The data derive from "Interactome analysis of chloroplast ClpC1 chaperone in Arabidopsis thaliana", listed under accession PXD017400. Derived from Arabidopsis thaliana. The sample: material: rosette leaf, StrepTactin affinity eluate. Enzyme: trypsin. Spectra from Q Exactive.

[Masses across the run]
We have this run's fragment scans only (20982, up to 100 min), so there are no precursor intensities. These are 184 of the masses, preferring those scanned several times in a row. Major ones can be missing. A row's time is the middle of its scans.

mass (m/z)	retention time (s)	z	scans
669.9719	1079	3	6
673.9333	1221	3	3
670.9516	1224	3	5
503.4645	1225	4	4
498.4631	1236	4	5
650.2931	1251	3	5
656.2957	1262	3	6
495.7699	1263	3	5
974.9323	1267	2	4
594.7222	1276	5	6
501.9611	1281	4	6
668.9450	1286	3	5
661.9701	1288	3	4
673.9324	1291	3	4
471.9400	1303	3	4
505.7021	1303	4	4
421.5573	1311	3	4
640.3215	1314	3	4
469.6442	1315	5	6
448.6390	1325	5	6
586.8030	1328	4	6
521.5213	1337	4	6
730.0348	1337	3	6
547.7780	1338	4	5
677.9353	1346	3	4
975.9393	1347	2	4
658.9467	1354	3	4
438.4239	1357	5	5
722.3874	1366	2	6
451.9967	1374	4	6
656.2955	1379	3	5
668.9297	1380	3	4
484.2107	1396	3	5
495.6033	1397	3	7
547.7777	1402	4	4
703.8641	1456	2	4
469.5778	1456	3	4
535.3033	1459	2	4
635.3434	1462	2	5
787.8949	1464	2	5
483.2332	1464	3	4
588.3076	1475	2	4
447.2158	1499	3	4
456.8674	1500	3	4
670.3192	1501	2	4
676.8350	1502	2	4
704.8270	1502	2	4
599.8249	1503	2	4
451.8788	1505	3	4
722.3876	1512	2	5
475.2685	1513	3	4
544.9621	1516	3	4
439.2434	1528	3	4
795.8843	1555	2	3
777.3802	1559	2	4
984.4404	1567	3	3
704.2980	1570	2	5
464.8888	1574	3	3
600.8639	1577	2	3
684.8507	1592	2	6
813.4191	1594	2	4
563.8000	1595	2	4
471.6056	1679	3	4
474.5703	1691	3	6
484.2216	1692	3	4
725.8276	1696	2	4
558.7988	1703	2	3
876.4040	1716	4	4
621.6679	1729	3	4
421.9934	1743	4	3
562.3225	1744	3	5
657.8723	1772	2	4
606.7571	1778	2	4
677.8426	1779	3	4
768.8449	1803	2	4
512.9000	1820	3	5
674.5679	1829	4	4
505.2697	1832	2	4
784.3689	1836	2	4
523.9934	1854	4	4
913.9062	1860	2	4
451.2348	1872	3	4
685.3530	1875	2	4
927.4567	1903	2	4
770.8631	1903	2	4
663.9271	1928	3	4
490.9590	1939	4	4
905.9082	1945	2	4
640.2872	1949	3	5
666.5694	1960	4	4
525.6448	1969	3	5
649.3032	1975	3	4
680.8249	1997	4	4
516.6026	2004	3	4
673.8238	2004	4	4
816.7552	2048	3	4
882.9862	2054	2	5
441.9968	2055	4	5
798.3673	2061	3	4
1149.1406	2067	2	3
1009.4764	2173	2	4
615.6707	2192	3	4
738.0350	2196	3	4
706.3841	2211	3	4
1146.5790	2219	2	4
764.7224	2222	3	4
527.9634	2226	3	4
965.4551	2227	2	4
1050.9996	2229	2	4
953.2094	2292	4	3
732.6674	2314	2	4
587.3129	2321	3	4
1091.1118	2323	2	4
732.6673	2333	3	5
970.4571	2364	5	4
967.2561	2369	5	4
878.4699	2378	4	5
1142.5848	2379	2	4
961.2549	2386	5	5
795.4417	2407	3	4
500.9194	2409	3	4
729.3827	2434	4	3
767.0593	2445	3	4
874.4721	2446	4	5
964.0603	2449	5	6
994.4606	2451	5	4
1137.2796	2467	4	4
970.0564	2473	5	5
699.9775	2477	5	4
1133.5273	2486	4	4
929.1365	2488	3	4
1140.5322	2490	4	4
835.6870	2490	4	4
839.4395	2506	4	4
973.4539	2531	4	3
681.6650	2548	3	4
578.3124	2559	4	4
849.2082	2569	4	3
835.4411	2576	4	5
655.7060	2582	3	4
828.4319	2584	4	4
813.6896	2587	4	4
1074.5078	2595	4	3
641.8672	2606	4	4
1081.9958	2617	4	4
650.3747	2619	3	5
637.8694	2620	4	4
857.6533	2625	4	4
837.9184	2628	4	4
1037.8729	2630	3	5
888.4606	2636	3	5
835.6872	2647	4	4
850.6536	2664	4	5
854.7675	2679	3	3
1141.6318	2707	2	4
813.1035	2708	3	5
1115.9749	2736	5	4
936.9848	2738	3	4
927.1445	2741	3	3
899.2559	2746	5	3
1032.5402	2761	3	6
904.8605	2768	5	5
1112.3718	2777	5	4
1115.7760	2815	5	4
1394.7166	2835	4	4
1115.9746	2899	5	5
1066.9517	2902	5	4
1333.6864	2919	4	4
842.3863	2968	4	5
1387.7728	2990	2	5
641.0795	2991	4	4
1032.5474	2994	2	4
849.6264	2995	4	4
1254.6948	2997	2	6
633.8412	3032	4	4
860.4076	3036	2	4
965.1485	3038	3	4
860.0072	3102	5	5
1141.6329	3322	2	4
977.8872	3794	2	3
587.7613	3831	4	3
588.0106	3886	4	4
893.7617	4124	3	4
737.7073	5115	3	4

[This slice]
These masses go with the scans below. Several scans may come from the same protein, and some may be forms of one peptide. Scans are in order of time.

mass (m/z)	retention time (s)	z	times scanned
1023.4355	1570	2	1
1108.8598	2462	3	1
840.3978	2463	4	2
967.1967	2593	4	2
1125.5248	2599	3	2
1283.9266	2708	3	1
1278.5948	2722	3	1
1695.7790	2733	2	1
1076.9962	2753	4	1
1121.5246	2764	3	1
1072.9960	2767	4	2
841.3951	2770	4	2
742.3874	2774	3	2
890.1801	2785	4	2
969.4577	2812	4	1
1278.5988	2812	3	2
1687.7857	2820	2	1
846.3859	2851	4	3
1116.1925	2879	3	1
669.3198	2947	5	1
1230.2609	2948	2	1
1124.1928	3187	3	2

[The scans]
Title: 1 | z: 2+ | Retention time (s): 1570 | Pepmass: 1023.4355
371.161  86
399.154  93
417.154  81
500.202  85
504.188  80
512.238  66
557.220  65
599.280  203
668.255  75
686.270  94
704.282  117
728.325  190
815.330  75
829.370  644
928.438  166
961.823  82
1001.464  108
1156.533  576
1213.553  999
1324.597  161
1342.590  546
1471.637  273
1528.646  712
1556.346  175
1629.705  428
Assigned peaks:
599.280,y(5)
728.325,y(6) +E
829.370,y(7) +T
928.438,y(8) +V
1156.533,y(10) +PM
1213.553,y(11) +G
1342.590,y(12) +E
1471.637,y(13) +E
1528.646,y(14) +G
1629.705,y(15) +T
704.282,b(7)
1324.597,y(12)-H2O
399.154,b(4)-H2O
500.202,b(5)-H2O
557.220,b(6)-H2O
686.270,b(7)-H2O
Potential peptides:
- AESETGEEGPMVTESDIQH, 99%
Source protein: Chaperone protein ClpC1, chloroplastic (CLPC1, Q9FI56)

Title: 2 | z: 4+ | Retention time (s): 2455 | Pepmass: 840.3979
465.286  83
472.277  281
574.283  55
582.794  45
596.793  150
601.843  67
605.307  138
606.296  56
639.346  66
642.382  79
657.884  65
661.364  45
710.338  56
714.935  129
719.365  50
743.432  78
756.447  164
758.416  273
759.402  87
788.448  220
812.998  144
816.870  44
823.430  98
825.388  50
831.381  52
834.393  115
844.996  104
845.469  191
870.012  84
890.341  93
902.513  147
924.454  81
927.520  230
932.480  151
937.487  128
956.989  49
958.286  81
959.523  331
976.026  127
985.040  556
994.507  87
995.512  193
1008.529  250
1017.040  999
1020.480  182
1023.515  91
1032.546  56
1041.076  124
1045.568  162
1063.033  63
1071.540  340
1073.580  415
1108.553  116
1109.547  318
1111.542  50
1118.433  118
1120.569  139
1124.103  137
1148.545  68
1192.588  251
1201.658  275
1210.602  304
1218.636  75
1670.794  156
Assigned peaks:
472.277,y(4)
642.382,y(6) +GI
743.432,y(7) +T
1032.546,y(9) +SW[Oxidation]
1218.636,y(11) +VS
1071.540,y(19)²⁺
890.341,b(9)
1118.433,b(11) +PM
1063.033,y(19)-NH3²⁺
Potential peptides:
- AESETGEEGPMVTESDIQHIVSSW[Oxidation]TGIPVEK, 40%
Source protein: Chaperone protein ClpC1, chloroplastic (CLPC1, Q9FI56), if the peptide is right

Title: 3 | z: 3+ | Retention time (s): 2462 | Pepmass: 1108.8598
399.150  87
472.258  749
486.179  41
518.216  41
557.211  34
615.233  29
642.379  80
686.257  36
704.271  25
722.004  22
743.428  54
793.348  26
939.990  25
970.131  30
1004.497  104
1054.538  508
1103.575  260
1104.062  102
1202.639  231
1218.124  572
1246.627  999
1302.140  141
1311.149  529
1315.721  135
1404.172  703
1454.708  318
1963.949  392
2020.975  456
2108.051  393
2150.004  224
Assigned peaks:
642.379,y(6)
743.428,y(7) +T
1103.575,y(10) +SSW
1202.639,y(11) +V
1315.721,y(12) +I
2108.051,y(19)
1054.538,y(19)²⁺
1104.062,y(20)²⁺ +V
1218.124,y(22)²⁺ +PM
1246.627,y(23)²⁺ +G
1311.149,y(24)²⁺ +E
1404.172,y(26)²⁺ +GE
1454.708,y(27)²⁺ +T
518.216,b(5)
704.271,b(7) +GE
1302.140,y(24)-H2O²⁺
399.150,b(4)-H2O
557.211,b(6)-H2O
686.257,b(7)-H2O
Potential peptides:
- AESETGEEGPMVTESD[Dehydrated]IQHIVSSWTGIPVEK, 15%
- AESETGEEGPMVT[Dehydrated]ESDIQHIVSSWTGIPVEK, 10%
- AESETGEEGPMVTE[Dehydrated]SDIQHIVSSWTGIPVEK, 10%
Source protein: Chaperone protein ClpC1, chloroplastic (CLPC1, Q9FI56), if the peptide is right

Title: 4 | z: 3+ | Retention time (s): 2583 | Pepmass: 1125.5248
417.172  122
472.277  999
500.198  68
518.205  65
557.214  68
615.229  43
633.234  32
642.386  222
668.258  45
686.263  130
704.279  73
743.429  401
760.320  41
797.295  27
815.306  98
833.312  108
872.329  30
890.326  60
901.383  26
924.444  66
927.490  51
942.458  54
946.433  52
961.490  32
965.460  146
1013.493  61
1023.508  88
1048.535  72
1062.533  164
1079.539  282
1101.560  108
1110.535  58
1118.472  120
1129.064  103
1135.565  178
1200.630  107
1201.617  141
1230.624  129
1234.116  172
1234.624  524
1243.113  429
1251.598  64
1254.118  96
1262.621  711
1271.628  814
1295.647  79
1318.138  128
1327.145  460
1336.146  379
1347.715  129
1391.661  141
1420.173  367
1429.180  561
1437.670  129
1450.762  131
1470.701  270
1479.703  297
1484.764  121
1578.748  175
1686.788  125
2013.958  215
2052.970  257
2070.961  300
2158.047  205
Assigned peaks:
472.277,y(4)
642.386,y(6) +GI
743.429,y(7) +T
961.490,y(8) +W[Dioxidation]
1048.535,y(9) +S
1135.565,y(10) +S
1234.624,y(11) +V
1347.715,y(12) +I
1484.764,y(13) +H
2158.047,y(19)
1079.539,y(19)²⁺
1129.064,y(20)²⁺ +V
1243.113,y(22)²⁺ +PM
1271.628,y(23)²⁺ +G
1336.146,y(24)²⁺ +E
1429.180,y(26)²⁺ +GE
1479.703,y(27)²⁺ +T
518.205,b(5)
704.279,b(7) +GE
833.312,b(8) +E
890.326,b(9) +G
1234.116,y(22)-H2O²⁺
1262.621,y(23)-H2O²⁺
1327.145,y(24)-H2O²⁺
1391.661,y(25)-H2O²⁺
1420.173,y(26)-H2O²⁺
1470.701,y(27)-H2O²⁺
1578.748,y(29)-H2O²⁺
500.198,b(5)-H2O
557.214,b(6)-H2O
686.263,b(7)-H2O
815.306,b(8)-H2O
872.329,b(9)-H2O
Potential peptides:
- AESETGEEGPMVTESDIQHIVSSW[Dioxidation]TGIPVEK, 90%
Source protein: Chaperone protein ClpC1, chloroplastic (CLPC1, Q9FI56)

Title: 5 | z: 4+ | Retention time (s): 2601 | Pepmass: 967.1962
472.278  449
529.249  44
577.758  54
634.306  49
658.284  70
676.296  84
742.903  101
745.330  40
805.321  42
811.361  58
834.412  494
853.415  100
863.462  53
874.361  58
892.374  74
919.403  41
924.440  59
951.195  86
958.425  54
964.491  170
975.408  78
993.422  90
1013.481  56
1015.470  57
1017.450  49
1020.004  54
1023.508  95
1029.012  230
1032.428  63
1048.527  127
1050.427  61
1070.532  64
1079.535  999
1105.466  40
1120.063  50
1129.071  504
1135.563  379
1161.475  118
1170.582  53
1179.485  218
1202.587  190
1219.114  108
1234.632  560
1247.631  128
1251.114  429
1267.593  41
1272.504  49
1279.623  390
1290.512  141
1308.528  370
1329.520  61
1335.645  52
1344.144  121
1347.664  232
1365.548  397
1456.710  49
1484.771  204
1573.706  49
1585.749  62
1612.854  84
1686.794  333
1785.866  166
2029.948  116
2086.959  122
Relative to scan 4, the neutral mass is about 491.20 Da heavier. The peaks in common include that scan's y(4), y(9), y(10), y(11), y(13), y(19)²⁺ and y(20)²⁺.
Assigned peaks:
472.278,y(4)
1048.527,y(9)
1135.563,y(10) +S
1234.632,y(11) +V
1484.771,y(13) +HI
863.462,y(15)²⁺ +IQ
964.491,y(17)²⁺ +SD
1029.012,y(18)²⁺ +E
1079.535,y(19)²⁺ +T
1129.071,y(20)²⁺ +V
1202.587,y(21)²⁺ +M[Oxidation]
1251.114,y(22)²⁺ +P
834.412,y(22)³⁺
1279.623,y(23)²⁺ +G
853.415,y(23)³⁺
1344.144,y(24)²⁺ +E
676.296,b(6)
892.374,b(8) +SE
993.422,b(9) +T
1179.485,b(11) +GE
1308.528,b(12) +E
1365.548,b(13) +G
805.321,b(15)²⁺ +PM[Oxidation]
1020.004,y(18)-H2O²⁺
1070.532,y(19)-H2O²⁺
1120.063,y(20)-H2O²⁺
1170.582,y(21)-CH4SO²⁺
1219.114,y(22)-CH4SO²⁺
1247.631,y(23)-CH4SO²⁺
1335.645,y(24)-NH3²⁺
529.249,b(5)-H2O
658.284,b(6)-H2O
874.361,b(8)-H2O
975.408,b(9)-H2O
1032.428,b(10)-H2O
1161.475,b(11)-H2O
1290.512,b(12)-H2O
951.195,parent-CH4SO⁴⁺
Potential peptides:
- EMSKAESETGEEGPM[Oxidation]VTESDIQHIVSSW[Dioxidation]TGIPVEK, 80%
Source protein: Chaperone protein ClpC1, chloroplastic (CLPC1, Q9FI56), if the peptide is right

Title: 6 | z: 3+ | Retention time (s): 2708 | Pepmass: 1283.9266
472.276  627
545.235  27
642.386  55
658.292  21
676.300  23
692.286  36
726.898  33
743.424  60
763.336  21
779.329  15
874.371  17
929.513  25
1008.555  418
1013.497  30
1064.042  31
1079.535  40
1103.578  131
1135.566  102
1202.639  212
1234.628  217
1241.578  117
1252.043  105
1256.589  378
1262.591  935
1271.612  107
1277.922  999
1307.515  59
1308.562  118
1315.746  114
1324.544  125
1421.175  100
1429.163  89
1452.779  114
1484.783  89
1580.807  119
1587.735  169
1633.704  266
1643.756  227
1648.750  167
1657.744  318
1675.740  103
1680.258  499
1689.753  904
Compared with scan 4, the neutral mass is about 475.21 Da heavier. Shared peaks include scan 4's y(4), y(6) and y(7).
Assigned peaks:
472.276,y(4)
642.386,y(6) +GI
743.424,y(7) +T
929.513,y(8) +W
1103.578,y(10) +SS
1202.639,y(11) +V
1315.746,y(12) +I
1452.779,y(13) +H
726.898,y(13)²⁺
1421.175,y(26)²⁺
692.286,b(6)
779.329,b(7) +S
1324.544,b(12)
1689.753,b(31)²⁺
545.235,b(5)-H2O
1307.515,b(12)-NH3
1262.591,parent-CH4SO³⁺
1277.922,parent-H2O³⁺
Potential peptides:
- EM[Oxidation]SKAESETGEEGPM[Oxidation]VTESDIQHIVSSWTGIPVEK, 90%
Source protein: Chaperone protein ClpC1, chloroplastic (CLPC1, Q9FI56)

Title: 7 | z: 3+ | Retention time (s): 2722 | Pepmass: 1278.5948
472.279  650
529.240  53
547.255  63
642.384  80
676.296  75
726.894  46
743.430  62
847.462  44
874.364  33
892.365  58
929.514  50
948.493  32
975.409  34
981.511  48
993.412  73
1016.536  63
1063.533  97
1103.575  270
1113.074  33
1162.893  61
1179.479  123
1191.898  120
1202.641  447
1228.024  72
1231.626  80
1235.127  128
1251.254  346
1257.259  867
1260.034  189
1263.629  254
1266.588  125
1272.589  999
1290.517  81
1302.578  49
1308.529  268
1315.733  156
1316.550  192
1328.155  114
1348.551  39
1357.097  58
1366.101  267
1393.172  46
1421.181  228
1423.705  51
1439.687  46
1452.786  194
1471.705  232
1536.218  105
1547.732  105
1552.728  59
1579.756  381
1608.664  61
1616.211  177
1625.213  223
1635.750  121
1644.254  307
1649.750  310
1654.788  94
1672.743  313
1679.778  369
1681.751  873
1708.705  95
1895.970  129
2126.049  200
Compared with scan 6, the neutral mass is about 16.00 Da lighter. The peaks in common include that scan's y(7), y(8), y(10), y(11), y(12), y(13), y(13)²⁺ and y(26)²⁺. Shifted by that mass, divided by the ion's charge: scan 6's b(6) to 676.296, b(12) to 1308.529, b(31)²⁺ to 1681.751.
Assigned peaks:
472.279,y(4)
642.384,y(6) +GI
743.430,y(7) +T
929.514,y(8) +W
1016.536,y(9) +S
1103.575,y(10) +S
1202.641,y(11) +V
1315.733,y(12) +I
1452.786,y(13) +H
726.894,y(13)²⁺
847.462,y(15)²⁺ +IQ
1895.970,y(17) +SD
948.493,y(17)²⁺
2126.049,y(19) +TE
1063.533,y(19)²⁺
1113.074,y(20)²⁺ +V
1235.127,y(22)²⁺ +PM[Oxidation]
1263.629,y(23)²⁺ +G
1328.155,y(24)²⁺ +E
1421.181,y(26)²⁺ +GE
1471.705,y(27)²⁺ +T
1536.218,y(28)²⁺ +E
1579.756,y(29)²⁺ +S
1644.254,y(30)²⁺ +E
1679.778,y(31)²⁺ +A
1162.893,y(32)³⁺ +K
1191.898,y(33)³⁺ +S
547.255,b(5)
676.296,b(6) +E
892.365,b(8) +SE
993.412,b(9) +T
1179.479,b(11) +GE
1308.529,b(12) +E
1708.705,b(16)
1260.034,b(23)²⁺
1316.550,b(24)²⁺ +I
1366.101,b(25)²⁺ +V
1625.213,b(30)²⁺
1681.751,b(31)²⁺ +I
1231.626,y(23)-CH4SO²⁺
1635.750,y(30)-NH3²⁺
529.240,b(5)-H2O
874.364,b(8)-H2O
975.409,b(9)-H2O
1290.517,b(12)-H2O
1357.097,b(25)-H2O²⁺
1616.211,b(30)-H2O²⁺
1672.743,b(31)-H2O²⁺
1257.259,parent-CH4SO³⁺
1272.589,parent-H2O³⁺
Potential peptides:
- EMSKAESETGEEGPM[Oxidation]VTESDIQHIVSSWTGIPVEK, 99%
Source protein: Chaperone protein ClpC1, chloroplastic (CLPC1, Q9FI56)

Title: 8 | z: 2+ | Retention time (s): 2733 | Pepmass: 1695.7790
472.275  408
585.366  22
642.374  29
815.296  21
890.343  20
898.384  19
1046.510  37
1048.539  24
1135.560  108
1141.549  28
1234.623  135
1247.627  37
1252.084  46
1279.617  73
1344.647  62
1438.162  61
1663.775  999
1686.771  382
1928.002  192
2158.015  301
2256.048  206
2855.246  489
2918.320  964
Assigned peaks:
472.275,y(4)
585.366,y(5) +I
642.374,y(6) +G
1048.539,y(9) +SW[Dioxidation]T
1135.560,y(10) +S
1234.623,y(11) +V
1928.002,y(17)
1279.617,y(23)²⁺
890.343,b(9)
1247.627,y(23)-CH4SO²⁺
815.296,b(8)-H2O
1663.775,parent-CH4SO²⁺
1686.771,parent-H2O²⁺
Potential peptides:
- AESETGEEGPM[Oxidation]VTESDIQHIVSSW[Dioxidation]TGIPVEK, 35%
Source protein: Chaperone protein ClpC1, chloroplastic (CLPC1, Q9FI56), if the peptide is right

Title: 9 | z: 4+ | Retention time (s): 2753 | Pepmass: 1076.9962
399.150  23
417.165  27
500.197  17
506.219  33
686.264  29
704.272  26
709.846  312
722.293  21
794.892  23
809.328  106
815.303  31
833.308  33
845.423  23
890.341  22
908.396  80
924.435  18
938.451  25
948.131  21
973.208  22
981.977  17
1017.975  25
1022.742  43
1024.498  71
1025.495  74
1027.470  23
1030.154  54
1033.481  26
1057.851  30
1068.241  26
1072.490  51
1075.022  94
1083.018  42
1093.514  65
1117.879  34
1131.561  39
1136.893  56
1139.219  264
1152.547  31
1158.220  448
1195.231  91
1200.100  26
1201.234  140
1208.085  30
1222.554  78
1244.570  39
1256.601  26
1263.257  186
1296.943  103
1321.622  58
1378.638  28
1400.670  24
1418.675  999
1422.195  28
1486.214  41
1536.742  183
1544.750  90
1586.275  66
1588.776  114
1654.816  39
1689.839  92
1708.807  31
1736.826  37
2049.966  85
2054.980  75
Against scan 4, the neutral mass is about 930.40 Da heavier. Recurring here: scan 4's b(7), b(8) and b(9). Shifted by that mass, divided by the ion's charge: scan 4's y(23)²⁺ to 1736.826 (y(31)²⁺ here).
Assigned peaks:
506.219,y(4)
722.293,y(6) +TD
809.328,y(7) +S
908.396,y(8) +V
1093.514,y(9) +K[Carbamidomethyl]
1222.554,y(10) +E
1321.622,y(11) +V
1418.675,y(12) +P
709.846,y(12)²⁺
1588.776,y(14) +GI
794.892,y(14)²⁺
1689.839,y(15) +T
845.423,y(15)²⁺
938.451,y(16)²⁺ +W
981.977,y(17)²⁺ +S
2049.966,y(18) +S
1025.495,y(18)²⁺
1075.022,y(19)²⁺ +V
1131.561,y(20)²⁺ +I
1200.100,y(21)²⁺ +H
948.131,y(25)³⁺
1486.214,y(26)²⁺ +E
1536.742,y(27)²⁺ +T
1586.275,y(28)²⁺ +V
1057.851,y(28)³⁺
1139.219,y(30)³⁺ +PM[Oxidation]
1736.826,y(31)²⁺ +G
1158.220,y(31)³⁺
1201.234,y(32)³⁺ +E
1263.257,y(34)³⁺ +GE
1296.943,y(35)³⁺ +T
417.165,b(4)
704.272,b(7) +TGE
833.308,b(8) +E
890.341,b(9) +G
1195.231,b(33)³⁺
1400.670,y(12)-H2O
399.150,b(4)-H2O
500.197,b(5)-H2O
686.264,b(7)-H2O
815.303,b(8)-H2O
1072.490,parent-H2O⁴⁺
Potential peptides:
- AESETGEEGPM[Oxidation]VTESDIQHIVSSWTGIPVEK[Carbamidomethyl]VSTDESDR, 80%
- AESETGEEGP[Oxidation]MVTESDIQHIVSSWTGIPVEK[Carbamidomethyl]VSTDESDR, 5%
Source protein: Chaperone protein ClpC1, chloroplastic (CLPC1, Q9FI56)

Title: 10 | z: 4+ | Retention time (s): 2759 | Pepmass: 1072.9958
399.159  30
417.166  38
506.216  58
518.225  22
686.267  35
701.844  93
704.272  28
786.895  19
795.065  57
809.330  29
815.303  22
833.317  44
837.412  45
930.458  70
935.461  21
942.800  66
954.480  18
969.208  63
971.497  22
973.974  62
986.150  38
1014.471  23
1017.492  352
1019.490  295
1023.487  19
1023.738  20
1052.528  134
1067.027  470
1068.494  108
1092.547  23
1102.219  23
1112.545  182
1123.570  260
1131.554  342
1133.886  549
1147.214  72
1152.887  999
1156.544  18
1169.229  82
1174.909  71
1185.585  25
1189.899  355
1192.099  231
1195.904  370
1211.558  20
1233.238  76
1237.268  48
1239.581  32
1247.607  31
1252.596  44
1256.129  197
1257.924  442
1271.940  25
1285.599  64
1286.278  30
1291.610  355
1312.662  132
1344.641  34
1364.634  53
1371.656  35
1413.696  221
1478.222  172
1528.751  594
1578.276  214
Assigned peaks:
506.216,y(4)
809.330,y(7) +STD
1131.554,y(20)²⁺
1133.886,y(30)³⁺
1152.887,y(31)³⁺ +G
1195.904,y(32)³⁺ +E
1257.924,y(34)³⁺ +GE
1291.610,y(35)³⁺ +T
417.166,b(4)
704.272,b(7) +TGE
833.317,b(8) +E
1189.899,b(33)³⁺
686.267,b(7)-H2O
815.303,b(8)-H2O
1068.494,parent-H2O⁴⁺
Potential peptides:
- AESETGEEGPMVTESDIQHIVSSWTGIPVEK[Carbamidomethyl]VSTDESDR, 20%
- AESETGEEGPMVTESDIQHIVSSWTGIPVE[Carbamidomethyl]KVSTDESDR, 5%
Source protein: Chaperone protein ClpC1, chloroplastic (CLPC1, Q9FI56), if the peptide is right

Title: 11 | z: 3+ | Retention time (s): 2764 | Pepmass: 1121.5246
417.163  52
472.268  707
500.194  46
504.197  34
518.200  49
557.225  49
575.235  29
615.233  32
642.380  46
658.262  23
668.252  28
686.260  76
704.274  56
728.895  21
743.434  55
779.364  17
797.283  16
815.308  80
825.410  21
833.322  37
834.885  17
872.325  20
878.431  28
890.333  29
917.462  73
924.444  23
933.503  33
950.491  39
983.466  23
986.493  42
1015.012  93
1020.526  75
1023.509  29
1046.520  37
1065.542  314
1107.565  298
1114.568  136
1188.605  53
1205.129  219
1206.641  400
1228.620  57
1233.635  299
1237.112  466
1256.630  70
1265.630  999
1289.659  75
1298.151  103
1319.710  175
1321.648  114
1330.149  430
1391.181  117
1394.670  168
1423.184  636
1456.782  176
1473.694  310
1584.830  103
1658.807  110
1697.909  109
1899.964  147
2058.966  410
Relative to scan 7, the neutral mass is about 471.21 Da lighter. Shared peaks include scan 7's y(4), y(6) and y(7).
Assigned peaks:
472.268,y(4)
642.380,y(6) +GI
743.434,y(7) +T
933.503,y(8) +W[Trp->Kynurenin]
1020.526,y(9) +S
1107.565,y(10) +S
1206.641,y(11) +V
1319.710,y(12) +I
1456.782,y(13) +H
728.895,y(13)²⁺
1584.830,y(14) +Q
1697.909,y(15) +I
1899.964,y(17) +SD
950.491,y(17)²⁺
1015.012,y(18)²⁺ +E
1065.542,y(19)²⁺ +T
1188.605,y(21)²⁺ +M[Oxidation]V
1237.112,y(22)²⁺ +P
1265.630,y(23)²⁺ +G
1330.149,y(24)²⁺ +E
1394.670,y(25)²⁺ +E
1423.184,y(26)²⁺ +G
1473.694,y(27)²⁺ +T
417.163,b(4)
518.200,b(5) +T
575.235,b(6) +G
704.274,b(7) +E
833.322,b(8) +E
890.333,b(9) +G
1228.620,y(22)-NH3²⁺
1233.635,y(23)-CH4SO²⁺
1256.630,y(23)-H2O²⁺
1298.151,y(24)-CH4SO²⁺
1321.648,y(24)-NH3²⁺
1391.181,y(26)-CH4SO²⁺
500.194,b(5)-H2O
557.225,b(6)-H2O
686.260,b(7)-H2O
815.308,b(8)-H2O
872.325,b(9)-H2O
Potential peptides:
- AESETGEEGPM[Oxidation]VTESDIQHIVSSW[Trp->Kynurenin]TGIPVEK, 85%
Source protein: Chaperone protein ClpC1, chloroplastic (CLPC1, Q9FI56)

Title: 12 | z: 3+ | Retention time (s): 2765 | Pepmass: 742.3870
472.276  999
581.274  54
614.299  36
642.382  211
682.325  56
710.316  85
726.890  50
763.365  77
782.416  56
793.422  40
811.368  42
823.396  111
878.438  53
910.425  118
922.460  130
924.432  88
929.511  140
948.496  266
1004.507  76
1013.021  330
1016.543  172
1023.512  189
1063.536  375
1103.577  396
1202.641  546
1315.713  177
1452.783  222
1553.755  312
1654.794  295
Compared with scan 7, this peptide measures about 1608.62 Da lighter. Shared peaks include scan 7's y(9), y(10), y(11), y(12), y(13), y(13)²⁺, y(17)²⁺ and y(19)²⁺.
Assigned peaks:
472.276,y(4)
642.382,y(6) +GI
929.511,y(8) +WT
1016.543,y(9) +S
1103.577,y(10) +S
1202.641,y(11) +V
1315.713,y(12) +I
1452.783,y(13) +H
726.890,y(13)²⁺
948.496,y(17)²⁺
1013.021,y(18)²⁺ +E
1063.536,y(19)²⁺ +T
910.425,b(8)
1023.512,b(9) +I
782.416,y(14)-NH3²⁺
1004.507,y(18)-NH3²⁺
Potential peptides:
- VTESDIQHIVSSWTGIPVEK, 99%
Source protein: Chaperone protein ClpC1, chloroplastic (CLPC1, Q9FI56)

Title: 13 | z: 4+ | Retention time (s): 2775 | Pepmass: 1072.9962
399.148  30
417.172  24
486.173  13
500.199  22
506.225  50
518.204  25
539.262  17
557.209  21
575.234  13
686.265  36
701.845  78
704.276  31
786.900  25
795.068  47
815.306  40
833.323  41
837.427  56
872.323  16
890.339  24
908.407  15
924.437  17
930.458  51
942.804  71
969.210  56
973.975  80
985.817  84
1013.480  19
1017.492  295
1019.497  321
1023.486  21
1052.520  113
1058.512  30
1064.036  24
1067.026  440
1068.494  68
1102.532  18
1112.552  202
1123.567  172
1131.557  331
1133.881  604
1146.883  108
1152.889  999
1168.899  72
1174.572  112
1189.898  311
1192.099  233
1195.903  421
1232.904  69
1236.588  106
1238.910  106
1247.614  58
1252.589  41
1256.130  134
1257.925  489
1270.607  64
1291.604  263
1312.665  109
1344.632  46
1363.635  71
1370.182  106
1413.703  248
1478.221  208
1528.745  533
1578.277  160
Assigned peaks: none
Potential peptides: no confident match

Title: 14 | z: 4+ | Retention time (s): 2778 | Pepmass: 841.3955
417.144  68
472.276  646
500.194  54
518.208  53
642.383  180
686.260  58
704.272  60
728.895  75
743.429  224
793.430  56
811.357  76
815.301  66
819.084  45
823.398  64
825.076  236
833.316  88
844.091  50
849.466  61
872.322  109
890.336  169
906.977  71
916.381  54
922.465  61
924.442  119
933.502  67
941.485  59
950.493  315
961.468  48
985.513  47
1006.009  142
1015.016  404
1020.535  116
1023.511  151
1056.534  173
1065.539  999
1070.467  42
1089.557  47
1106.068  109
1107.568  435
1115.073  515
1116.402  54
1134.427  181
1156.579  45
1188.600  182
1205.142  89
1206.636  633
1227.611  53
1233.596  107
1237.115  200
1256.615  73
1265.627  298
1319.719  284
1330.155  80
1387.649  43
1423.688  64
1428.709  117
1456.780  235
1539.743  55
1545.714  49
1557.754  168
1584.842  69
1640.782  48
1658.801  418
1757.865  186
The same neutral mass as scan 11, at another charge and at about the same time. Shared peaks include scan 11's y(14), y(17)²⁺, y(18)²⁺, y(19)²⁺, y(21)²⁺, y(22)²⁺, y(23)²⁺ and y(24)²⁺.
Assigned peaks:
472.276,y(4)
642.383,y(6) +GI
743.429,y(7) +T
933.502,y(8) +W[Trp->Kynurenin]
1020.535,y(9) +S
1107.568,y(10) +S
1206.636,y(11) +V
1319.719,y(12) +I
1456.780,y(13) +H
728.895,y(13)²⁺
1584.842,y(14) +Q
849.466,y(15)²⁺ +I
906.977,y(16)²⁺ +D
950.493,y(17)²⁺ +S
1015.016,y(18)²⁺ +E
1065.539,y(19)²⁺ +T
1115.073,y(20)²⁺ +V
1188.600,y(21)²⁺ +M[Oxidation]
1237.115,y(22)²⁺ +P
825.076,y(22)³⁺
1265.627,y(23)²⁺ +G
844.091,y(23)³⁺
1330.155,y(24)²⁺ +E
518.208,b(5)
704.272,b(7) +GE
833.316,b(8) +E
890.336,b(9) +G
1134.427,b(11) +PM[Oxidation]
1089.557,y(10)-H2O
941.485,y(17)-H2O²⁺
1006.009,y(18)-H2O²⁺
1056.534,y(19)-H2O²⁺
1106.068,y(20)-H2O²⁺
1256.615,y(23)-H2O²⁺
500.194,b(5)-H2O
686.260,b(7)-H2O
815.301,b(8)-H2O
872.322,b(9)-H2O
Potential peptides:
- AESETGEEGPM[Oxidation]VTESDIQHIVSSW[Trp->Kynurenin]TGIPVEK, 85%
Source protein: Chaperone protein ClpC1, chloroplastic (CLPC1, Q9FI56)

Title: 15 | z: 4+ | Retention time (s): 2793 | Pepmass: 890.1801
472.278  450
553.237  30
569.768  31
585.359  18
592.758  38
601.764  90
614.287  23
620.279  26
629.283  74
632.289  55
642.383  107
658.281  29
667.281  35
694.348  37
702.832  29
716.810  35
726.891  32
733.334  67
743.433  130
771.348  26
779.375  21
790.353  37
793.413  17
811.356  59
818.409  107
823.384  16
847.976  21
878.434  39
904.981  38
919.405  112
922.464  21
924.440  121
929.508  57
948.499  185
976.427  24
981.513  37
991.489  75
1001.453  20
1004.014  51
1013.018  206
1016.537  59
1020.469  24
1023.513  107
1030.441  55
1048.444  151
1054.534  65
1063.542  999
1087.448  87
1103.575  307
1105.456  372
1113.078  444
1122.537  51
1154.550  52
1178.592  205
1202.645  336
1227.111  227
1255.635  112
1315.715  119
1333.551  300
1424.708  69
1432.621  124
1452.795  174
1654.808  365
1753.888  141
Relative to scan 12, the neutral mass is about 1332.55 Da heavier. Shared peaks include scan 12's y(10), y(11), y(12), y(13), y(13)²⁺, y(17)²⁺, y(18)²⁺ and y(19)²⁺.
Assigned peaks:
472.278,y(4)
585.359,y(5) +I
642.383,y(6) +G
743.433,y(7) +T
929.508,y(8) +W
1016.537,y(9) +S
1103.575,y(10) +S
1202.645,y(11) +V
1315.715,y(12) +I
1452.795,y(13) +H
726.891,y(13)²⁺
904.981,y(16)²⁺ +DIQ
948.499,y(17)²⁺ +S
1013.018,y(18)²⁺ +E
1063.542,y(19)²⁺ +T
1113.078,y(20)²⁺ +V
1178.592,y(21)²⁺ +M
1227.111,y(22)²⁺ +P
818.409,y(22)³⁺
1255.635,y(23)²⁺ +G
632.289,b(6)
733.334,b(7) +T
790.353,b(8) +G
919.405,b(9) +E
1048.444,b(10) +E
1105.456,b(11) +G
553.237,b(11)²⁺
601.764,b(12)²⁺ +P
1333.551,b(13) +M
667.281,b(13)²⁺
1432.621,b(14) +V
716.810,b(14)²⁺
1004.014,y(18)-H2O²⁺
1054.534,y(19)-H2O²⁺
614.287,b(6)-H2O
1030.441,b(10)-H2O
1087.448,b(11)-H2O
592.758,b(12)-H2O²⁺
658.281,b(13)-H2O²⁺
Potential peptides:
- SKAESETGEEGPMVTESDIQHIVSSWTGIPVEK, 99%
Source protein: Chaperone protein ClpC1, chloroplastic (CLPC1, Q9FI56)

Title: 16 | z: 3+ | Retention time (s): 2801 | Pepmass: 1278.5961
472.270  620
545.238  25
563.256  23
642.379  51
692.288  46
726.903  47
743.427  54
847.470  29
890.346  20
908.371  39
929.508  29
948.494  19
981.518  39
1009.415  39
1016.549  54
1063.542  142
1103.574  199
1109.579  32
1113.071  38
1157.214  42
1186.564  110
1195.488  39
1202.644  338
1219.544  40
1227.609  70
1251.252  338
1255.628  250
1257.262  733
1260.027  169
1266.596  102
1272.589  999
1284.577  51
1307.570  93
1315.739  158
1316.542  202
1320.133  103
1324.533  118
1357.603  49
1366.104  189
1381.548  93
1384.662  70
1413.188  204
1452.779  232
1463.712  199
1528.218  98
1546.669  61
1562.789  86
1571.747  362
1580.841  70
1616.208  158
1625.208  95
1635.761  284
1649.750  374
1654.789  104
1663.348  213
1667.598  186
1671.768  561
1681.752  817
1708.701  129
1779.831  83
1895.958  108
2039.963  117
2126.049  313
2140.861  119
The same precursor as scan 7. A modification may sit on another residue here, which would move the fragments between the two sites. Recurring here: that scan's y(13), y(13)²⁺, y(15)²⁺, y(17), y(17)²⁺, y(19), y(19)²⁺ and y(20)²⁺.
Assigned peaks:
472.270,y(4)
642.379,y(6) +GI
743.427,y(7) +T
929.508,y(8) +W
1016.549,y(9) +S
1103.574,y(10) +S
1202.644,y(11) +V
1315.739,y(12) +I
1452.779,y(13) +H
726.903,y(13)²⁺
1580.841,y(14) +Q
847.470,y(15)²⁺ +I
1895.958,y(17) +SD
948.494,y(17)²⁺
2126.049,y(19) +TE
1063.542,y(19)²⁺
1113.071,y(20)²⁺ +V
1255.628,y(23)²⁺ +GPM
1320.133,y(24)²⁺ +E
1384.662,y(25)²⁺ +E
1413.188,y(26)²⁺ +G
1463.712,y(27)²⁺ +T
1528.218,y(28)²⁺ +E
1571.747,y(29)²⁺ +S
1671.768,y(31)²⁺ +AE
1186.564,y(33)³⁺ +SK
563.256,b(5)
692.288,b(6) +E
908.371,b(8) +SE
1009.415,b(9) +T
1195.488,b(11) +GE
1324.533,b(12) +E
1381.548,b(13) +G
1708.701,b(16) +PMV
2140.861,b(20)
1260.027,b(23)²⁺ +IQH
1366.104,b(25)²⁺ +IV
1625.208,b(30)²⁺
1681.752,b(31)²⁺ +I
1779.831,b(33)²⁺ +PV
545.238,b(5)-H2O
890.346,b(8)-H2O
1307.570,b(24)-H2O²⁺
1357.603,b(25)-NH3²⁺
1616.208,b(30)-H2O²⁺
1257.262,parent-CH4SO³⁺
1272.589,parent-H2O³⁺
Potential peptides:
- EM[Oxidation]SKAESETGEEGPMVTESDIQHIVSSWTGIPVEK, 99%
Source protein: Chaperone protein ClpC1, chloroplastic (CLPC1, Q9FI56)

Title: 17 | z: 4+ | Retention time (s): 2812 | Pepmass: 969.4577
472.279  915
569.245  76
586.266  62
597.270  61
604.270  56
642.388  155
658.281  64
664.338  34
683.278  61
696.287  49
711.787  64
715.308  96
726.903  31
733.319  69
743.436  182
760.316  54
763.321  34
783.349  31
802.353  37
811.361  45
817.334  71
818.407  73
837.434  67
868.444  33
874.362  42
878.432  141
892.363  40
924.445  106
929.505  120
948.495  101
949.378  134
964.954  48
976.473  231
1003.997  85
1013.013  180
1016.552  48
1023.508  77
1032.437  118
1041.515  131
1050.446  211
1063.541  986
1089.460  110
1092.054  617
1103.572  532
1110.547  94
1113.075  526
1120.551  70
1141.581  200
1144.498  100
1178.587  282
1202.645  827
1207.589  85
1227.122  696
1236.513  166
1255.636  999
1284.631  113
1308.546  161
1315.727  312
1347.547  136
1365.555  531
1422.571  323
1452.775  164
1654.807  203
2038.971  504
Assigned peaks:
472.279,y(4)
642.388,y(6) +GI
743.436,y(7) +T
929.505,y(8) +W
1016.552,y(9) +S
1103.572,y(10) +S
1202.645,y(11) +V
1315.727,y(12) +I
1452.775,y(13) +H
726.903,y(13)²⁺
948.495,y(17)²⁺
1013.013,y(18)²⁺ +E
1063.541,y(19)²⁺ +T
1113.075,y(20)²⁺ +V
1178.587,y(21)²⁺ +M
1227.122,y(22)²⁺ +P
818.407,y(22)³⁺
1255.636,y(23)²⁺ +G
837.434,y(23)³⁺
604.270,b(5)
733.319,b(6) +E
949.378,b(8) +SE
1050.446,b(9) +T
1236.513,b(11) +GE
1365.555,b(12) +E
683.278,b(12)²⁺
1422.571,b(13) +G
711.787,b(13)²⁺
760.316,b(14)²⁺ +P
1003.997,y(18)-H2O²⁺
586.266,b(5)-H2O
715.308,b(6)-H2O
802.353,b(7)-H2O
1032.437,b(9)-H2O
1089.460,b(10)-H2O
1347.547,b(12)-H2O
817.334,b(15)-NH3²⁺
964.954,parent-H2O⁴⁺
Potential peptides:
- EMSK[Carbamidomethyl]AESETGEEGPMVTESDIQHIVSSWTGIPVEK, 50%
- E[Carbamidomethyl]MSKAESETGEEGPMVTESDIQHIVSSWTGIPVEK, 15%
Source protein: Chaperone protein ClpC1, chloroplastic (CLPC1, Q9FI56), if the peptide is right

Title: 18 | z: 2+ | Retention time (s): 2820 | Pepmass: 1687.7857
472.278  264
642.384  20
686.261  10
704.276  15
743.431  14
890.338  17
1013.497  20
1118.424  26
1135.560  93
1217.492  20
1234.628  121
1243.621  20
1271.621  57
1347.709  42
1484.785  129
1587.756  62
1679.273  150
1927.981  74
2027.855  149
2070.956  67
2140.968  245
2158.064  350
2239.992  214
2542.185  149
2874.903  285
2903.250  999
Assigned peaks:
472.278,y(4)
642.384,y(6) +GI
743.431,y(7) +T
1135.560,y(10) +SSW[Dioxidation]
1234.628,y(11) +V
1347.709,y(12) +I
1484.785,y(13) +H
1927.981,y(17)
2158.064,y(19) +TE
1271.621,y(23)²⁺
1587.756,y(29)²⁺
704.276,b(7)
890.338,b(9) +EG
1118.424,b(11) +PM
1217.492,b(12) +V
2027.855,b(19)
2140.968,b(20) +I
2239.992,b(21) +V
2903.250,b(27)
686.261,b(7)-H2O
1679.273,parent-NH3²⁺
Potential peptides:
- AESETGEEGPMVTESDIQHIVSSW[Dioxidation]TGIPVEK, 40%
Source protein: Chaperone protein ClpC1, chloroplastic (CLPC1, Q9FI56), if the peptide is right

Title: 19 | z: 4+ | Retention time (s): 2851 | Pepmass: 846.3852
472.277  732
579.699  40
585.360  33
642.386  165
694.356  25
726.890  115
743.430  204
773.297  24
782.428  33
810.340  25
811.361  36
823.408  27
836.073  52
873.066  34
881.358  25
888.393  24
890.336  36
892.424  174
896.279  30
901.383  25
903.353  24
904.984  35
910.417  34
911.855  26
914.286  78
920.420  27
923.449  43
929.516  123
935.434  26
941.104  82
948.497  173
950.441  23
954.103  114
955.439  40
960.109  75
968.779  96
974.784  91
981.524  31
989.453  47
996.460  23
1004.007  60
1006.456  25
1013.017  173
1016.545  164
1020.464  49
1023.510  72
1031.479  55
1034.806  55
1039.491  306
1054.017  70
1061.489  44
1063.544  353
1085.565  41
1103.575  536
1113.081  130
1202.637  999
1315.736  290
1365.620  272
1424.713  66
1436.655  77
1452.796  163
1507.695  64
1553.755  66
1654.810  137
Relative to scan 14, this peptide measures about 19.96 Da heavier. Recurring here: that scan's y(4), y(6) and y(7).
Assigned peaks:
472.277,y(4)
585.360,y(5) +I
642.386,y(6) +G
743.430,y(7) +T
929.516,y(8) +W
1016.545,y(9) +S
1103.575,y(10) +S
1202.637,y(11) +V
1315.736,y(12) +I
1452.796,y(13) +H
726.890,y(13)²⁺
904.984,y(16)²⁺ +DIQ
948.497,y(17)²⁺ +S
1013.017,y(18)²⁺ +E
1063.544,y(19)²⁺ +T
1113.081,y(20)²⁺ +V
989.453,y(27)³⁺
1061.489,y(29)³⁺ +SE
914.286,b(9)
1085.565,y(10)-H2O
782.428,y(14)-NH3²⁺
1004.007,y(18)-H2O²⁺
896.279,b(9)-H2O
Potential peptides:
- AESETGEEGPM[Oxidation]VTESDIQHIVSSWTGIPVEK, carrying an aluminium ion in place of three protons (+23.958 Da) at an undetermined site, 85%
Source protein: Chaperone protein ClpC1, chloroplastic (CLPC1, Q9FI56)

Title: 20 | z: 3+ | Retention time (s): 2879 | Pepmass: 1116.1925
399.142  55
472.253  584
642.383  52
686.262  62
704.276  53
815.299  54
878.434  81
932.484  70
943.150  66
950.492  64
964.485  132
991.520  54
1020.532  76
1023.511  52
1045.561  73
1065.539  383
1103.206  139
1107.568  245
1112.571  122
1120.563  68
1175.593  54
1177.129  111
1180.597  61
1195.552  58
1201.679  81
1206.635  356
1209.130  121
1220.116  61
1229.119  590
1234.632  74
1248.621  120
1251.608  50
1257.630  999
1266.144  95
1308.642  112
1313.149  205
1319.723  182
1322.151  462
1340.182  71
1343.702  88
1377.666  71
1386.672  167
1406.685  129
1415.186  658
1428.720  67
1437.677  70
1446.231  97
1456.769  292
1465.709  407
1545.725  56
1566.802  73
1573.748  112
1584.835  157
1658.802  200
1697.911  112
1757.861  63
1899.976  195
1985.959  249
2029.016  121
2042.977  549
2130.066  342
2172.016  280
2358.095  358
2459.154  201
Compared with scan 11, this peptide measures about 16.00 Da lighter. The peaks in common include that scan's y(11), y(12), y(13), y(14), y(15), y(17), y(17)²⁺ and y(19)²⁺. Moved by the same mass, divided by the ion's charge: that scan's y(21)²⁺ to 1180.597, y(22)²⁺ to 1229.119, y(23)²⁺ to 1257.630, y(24)²⁺ to 1322.151, y(25)²⁺ to 1386.672.
Assigned peaks:
642.383,y(6)
1020.532,y(9) +SW[Trp->Kynurenin]T
1107.568,y(10) +S
1206.635,y(11) +V
1319.723,y(12) +I
1456.769,y(13) +H
1584.835,y(14) +Q
1697.911,y(15) +I
1899.976,y(17) +SD
950.492,y(17)²⁺
2029.016,y(18) +E
2130.066,y(19) +T
1065.539,y(19)²⁺
1180.597,y(21)²⁺ +MV
1229.119,y(22)²⁺ +P
1257.630,y(23)²⁺ +G
1322.151,y(24)²⁺ +E
1386.672,y(25)²⁺ +E
1415.186,y(26)²⁺ +G
1465.709,y(27)²⁺ +T
1573.748,y(29)²⁺ +SE
704.276,b(7)
1220.116,y(22)-H2O²⁺
1248.621,y(23)-H2O²⁺
1313.149,y(24)-H2O²⁺
1377.666,y(25)-H2O²⁺
1406.685,y(26)-NH3²⁺
686.262,b(7)-H2O
815.299,b(8)-H2O
Potential peptides:
- AESETGEEGPMVTESDIQHIVSSW[Trp->Kynurenin]TGIPVEK, 85%
Source protein: Chaperone protein ClpC1, chloroplastic (CLPC1, Q9FI56)

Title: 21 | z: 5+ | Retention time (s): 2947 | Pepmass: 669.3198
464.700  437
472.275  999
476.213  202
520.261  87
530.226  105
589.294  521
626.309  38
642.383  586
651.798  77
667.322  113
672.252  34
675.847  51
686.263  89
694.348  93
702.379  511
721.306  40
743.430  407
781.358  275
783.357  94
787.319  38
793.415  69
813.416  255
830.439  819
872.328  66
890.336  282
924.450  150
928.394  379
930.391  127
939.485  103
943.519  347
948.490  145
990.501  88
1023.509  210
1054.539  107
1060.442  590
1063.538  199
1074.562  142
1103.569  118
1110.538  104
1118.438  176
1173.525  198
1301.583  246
Compared with scan 20, the neutral mass is about 3.99 Da lighter. Recurring here: that scan's y(6). Moved by the same mass, divided by the ion's charge: scan 20's y(10) to 1103.569, y(17)²⁺ to 948.490, y(19)²⁺ to 1063.538.
Assigned peaks:
472.275,y(4)
642.383,y(6) +GI
743.430,y(7) +T
1103.569,y(10) +SSW
948.490,y(17)²⁺
1063.538,y(19)²⁺ +TE
890.336,b(9)
1118.438,b(11) +PM
939.485,y(17)-H2O²⁺
1054.539,y(19)-H2O²⁺
686.263,b(7)-H2O
872.328,b(9)-H2O
Potential peptides:
- AESETGEEGPMVTESDIQHIVSSWTGIPVEK, 90%
Source protein: Chaperone protein ClpC1, chloroplastic (CLPC1, Q9FI56)
Likely co-fragmented peptide: AHPDVFNM[Oxidation]MLQILEDGR [z=3] - y(5) 589.294, b(6) 667.322, y(6) 702.379, b(7) 781.358, y(7) 830.439, b(8) 928.394, y(8) 943.519, y(9) 1074.562

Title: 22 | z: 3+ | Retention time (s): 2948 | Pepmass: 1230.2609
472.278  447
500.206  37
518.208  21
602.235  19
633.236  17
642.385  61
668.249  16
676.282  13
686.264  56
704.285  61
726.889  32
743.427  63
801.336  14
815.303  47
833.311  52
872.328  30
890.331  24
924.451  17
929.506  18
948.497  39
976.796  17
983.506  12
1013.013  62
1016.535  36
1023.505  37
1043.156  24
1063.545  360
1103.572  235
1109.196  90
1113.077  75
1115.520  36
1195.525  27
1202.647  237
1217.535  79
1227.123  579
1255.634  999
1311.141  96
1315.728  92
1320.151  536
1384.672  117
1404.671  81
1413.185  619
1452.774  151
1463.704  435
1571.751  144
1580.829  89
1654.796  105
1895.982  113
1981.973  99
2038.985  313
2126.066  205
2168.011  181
Relative to scan 15, the neutral mass is about 131.07 Da heavier. Recurring here: scan 15's y(13), y(13)²⁺, y(17)²⁺, y(18)²⁺, y(19)²⁺, y(20)²⁺, y(22)²⁺ and y(23)²⁺.
Assigned peaks:
472.278,y(4)
642.385,y(6) +GI
743.427,y(7) +T
929.506,y(8) +W
1016.535,y(9) +S
1103.572,y(10) +S
1202.647,y(11) +V
1315.728,y(12) +I
1452.774,y(13) +H
726.889,y(13)²⁺
1580.829,y(14) +Q
1895.982,y(17) +SDI
948.497,y(17)²⁺
1013.013,y(18)²⁺ +E
2126.066,y(19) +T
1063.545,y(19)²⁺
1113.077,y(20)²⁺ +V
1227.123,y(22)²⁺ +PM
1255.634,y(23)²⁺ +G
1320.151,y(24)²⁺ +E
1384.672,y(25)²⁺ +E
1413.185,y(26)²⁺ +G
1463.704,y(27)²⁺ +T
1571.751,y(29)²⁺ +SE
1311.141,y(24)-H2O²⁺
1404.671,y(26)-NH3²⁺
Potential peptides:
- MSKAESETGEEGPMVTESDIQHIVSSWTGIPVEK, 90%
Source protein: Chaperone protein ClpC1, chloroplastic (CLPC1, Q9FI56)

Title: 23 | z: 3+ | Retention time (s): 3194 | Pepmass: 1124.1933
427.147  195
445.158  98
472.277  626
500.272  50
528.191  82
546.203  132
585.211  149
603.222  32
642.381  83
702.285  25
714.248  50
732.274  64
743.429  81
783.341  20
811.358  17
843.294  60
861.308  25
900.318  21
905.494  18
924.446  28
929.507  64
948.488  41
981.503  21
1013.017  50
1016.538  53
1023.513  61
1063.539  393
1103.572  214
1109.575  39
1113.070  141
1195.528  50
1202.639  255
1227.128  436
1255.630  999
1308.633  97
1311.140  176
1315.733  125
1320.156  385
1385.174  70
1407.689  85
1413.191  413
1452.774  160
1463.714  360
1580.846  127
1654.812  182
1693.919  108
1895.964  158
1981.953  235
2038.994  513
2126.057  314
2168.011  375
Compared with scan 21, the neutral mass is about 28.00 Da heavier. The peaks in common include that scan's y(4), y(6), y(7), y(10), y(17)²⁺ and y(19)²⁺.
Assigned peaks:
472.277,y(4)
642.381,y(6) +GI
743.429,y(7) +T
929.507,y(8) +W
1016.538,y(9) +S
1103.572,y(10) +S
1202.639,y(11) +V
1315.733,y(12) +I
1452.774,y(13) +H
1580.846,y(14) +Q
1693.919,y(15) +I
1895.964,y(17) +SD
948.488,y(17)²⁺
1013.017,y(18)²⁺ +E
2126.057,y(19) +T
1063.539,y(19)²⁺
1113.070,y(20)²⁺ +V
1227.128,y(22)²⁺ +PM
1255.630,y(23)²⁺ +G
1320.156,y(24)²⁺ +E
1413.191,y(26)²⁺ +GE
1463.714,y(27)²⁺ +T
445.158,b(4)
546.203,b(5) +T
603.222,b(6) +G
732.274,b(7) +E
861.308,b(8) +E
1311.140,y(24)-H2O²⁺
427.147,b(4)-H2O
528.191,b(5)-H2O
585.211,b(6)-H2O
714.248,b(7)-H2O
843.294,b(8)-H2O
900.318,b(9)-H2O
Potential peptides:
- [Formyl]-AESETGEEGPMVTESDIQHIVSSWTGIPVEK, 90%
Source protein: Chaperone protein ClpC1, chloroplastic (CLPC1, Q9FI56)

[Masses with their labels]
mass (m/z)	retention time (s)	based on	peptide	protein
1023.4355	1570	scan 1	AESETGEEGPMVTESDIQH	CLPC1
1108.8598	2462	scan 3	AESETGEEGPMVTESD[Dehydrated]IQHIVSSWTGIPVEK (only a guess)	CLPC1, if the peptide is right
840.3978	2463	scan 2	AESETGEEGPMVTESDIQHIVSSW[Oxidation]TGIPVEK (only a guess)	CLPC1, if the peptide is right
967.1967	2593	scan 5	EMSKAESETGEEGPM[Oxidation]VTESDIQHIVSSW[Dioxidation]TGIPVEK (uncertain)	CLPC1, if the peptide is right
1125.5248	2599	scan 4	AESETGEEGPMVTESDIQHIVSSW[Dioxidation]TGIPVEK	CLPC1
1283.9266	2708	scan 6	EM[Oxidation]SKAESETGEEGPM[Oxidation]VTESDIQHIVSSWTGIPVEK	CLPC1
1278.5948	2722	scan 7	EMSKAESETGEEGPM[Oxidation]VTESDIQHIVSSWTGIPVEK	CLPC1
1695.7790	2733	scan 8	AESETGEEGPM[Oxidation]VTESDIQHIVSSW[Dioxidation]TGIPVEK (only a guess)	CLPC1, if the peptide is right
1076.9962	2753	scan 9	AESETGEEGPM[Oxidation]VTESDIQHIVSSWTGIPVEK[Carbamidomethyl]VSTDESDR (site uncertain)	CLPC1
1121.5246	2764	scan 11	AESETGEEGPM[Oxidation]VTESDIQHIVSSW[Trp->Kynurenin]TGIPVEK	CLPC1
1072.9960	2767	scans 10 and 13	AESETGEEGPMVTESDIQHIVSSWTGIPVEK[Carbamidomethyl]VSTDESDR (only a guess)	CLPC1, if the peptide is right
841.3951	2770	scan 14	AESETGEEGPM[Oxidation]VTESDIQHIVSSW[Trp->Kynurenin]TGIPVEK	CLPC1
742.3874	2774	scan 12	VTESDIQHIVSSWTGIPVEK	CLPC1
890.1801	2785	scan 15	SKAESETGEEGPMVTESDIQHIVSSWTGIPVEK	CLPC1
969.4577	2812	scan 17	EMSK[Carbamidomethyl]AESETGEEGPMVTESDIQHIVSSWTGIPVEK (only a guess)	CLPC1, if the peptide is right
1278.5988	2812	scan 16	EM[Oxidation]SKAESETGEEGPMVTESDIQHIVSSWTGIPVEK	CLPC1
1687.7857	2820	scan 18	AESETGEEGPMVTESDIQHIVSSW[Dioxidation]TGIPVEK (only a guess)	CLPC1, if the peptide is right
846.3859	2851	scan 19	AESETGEEGPM[Oxidation]VTESDIQHIVSSWTGIPVEK with an aluminium ion in place of three protons (+23.958 Da); the site is not settled	CLPC1
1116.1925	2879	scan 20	AESETGEEGPMVTESDIQHIVSSW[Trp->Kynurenin]TGIPVEK	CLPC1
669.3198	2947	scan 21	AESETGEEGPMVTESDIQHIVSSWTGIPVEK	CLPC1
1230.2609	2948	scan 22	MSKAESETGEEGPMVTESDIQHIVSSWTGIPVEK	CLPC1
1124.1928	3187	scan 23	[Formyl]-AESETGEEGPMVTESDIQHIVSSWTGIPVEK	CLPC1

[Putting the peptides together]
- Scans 1, 4, 6, 7, 9, 11, 12, 14, 15, 16, 19, 20, 21, 22 and 23: 7 peptides of Chaperone protein ClpC1, chloroplastic (CLPC1, Q9FI56). These scans cover residues 556-598 of its 929 residues. Scans 2, 3, 5, 8, 10, 17 and 18 may belong here too.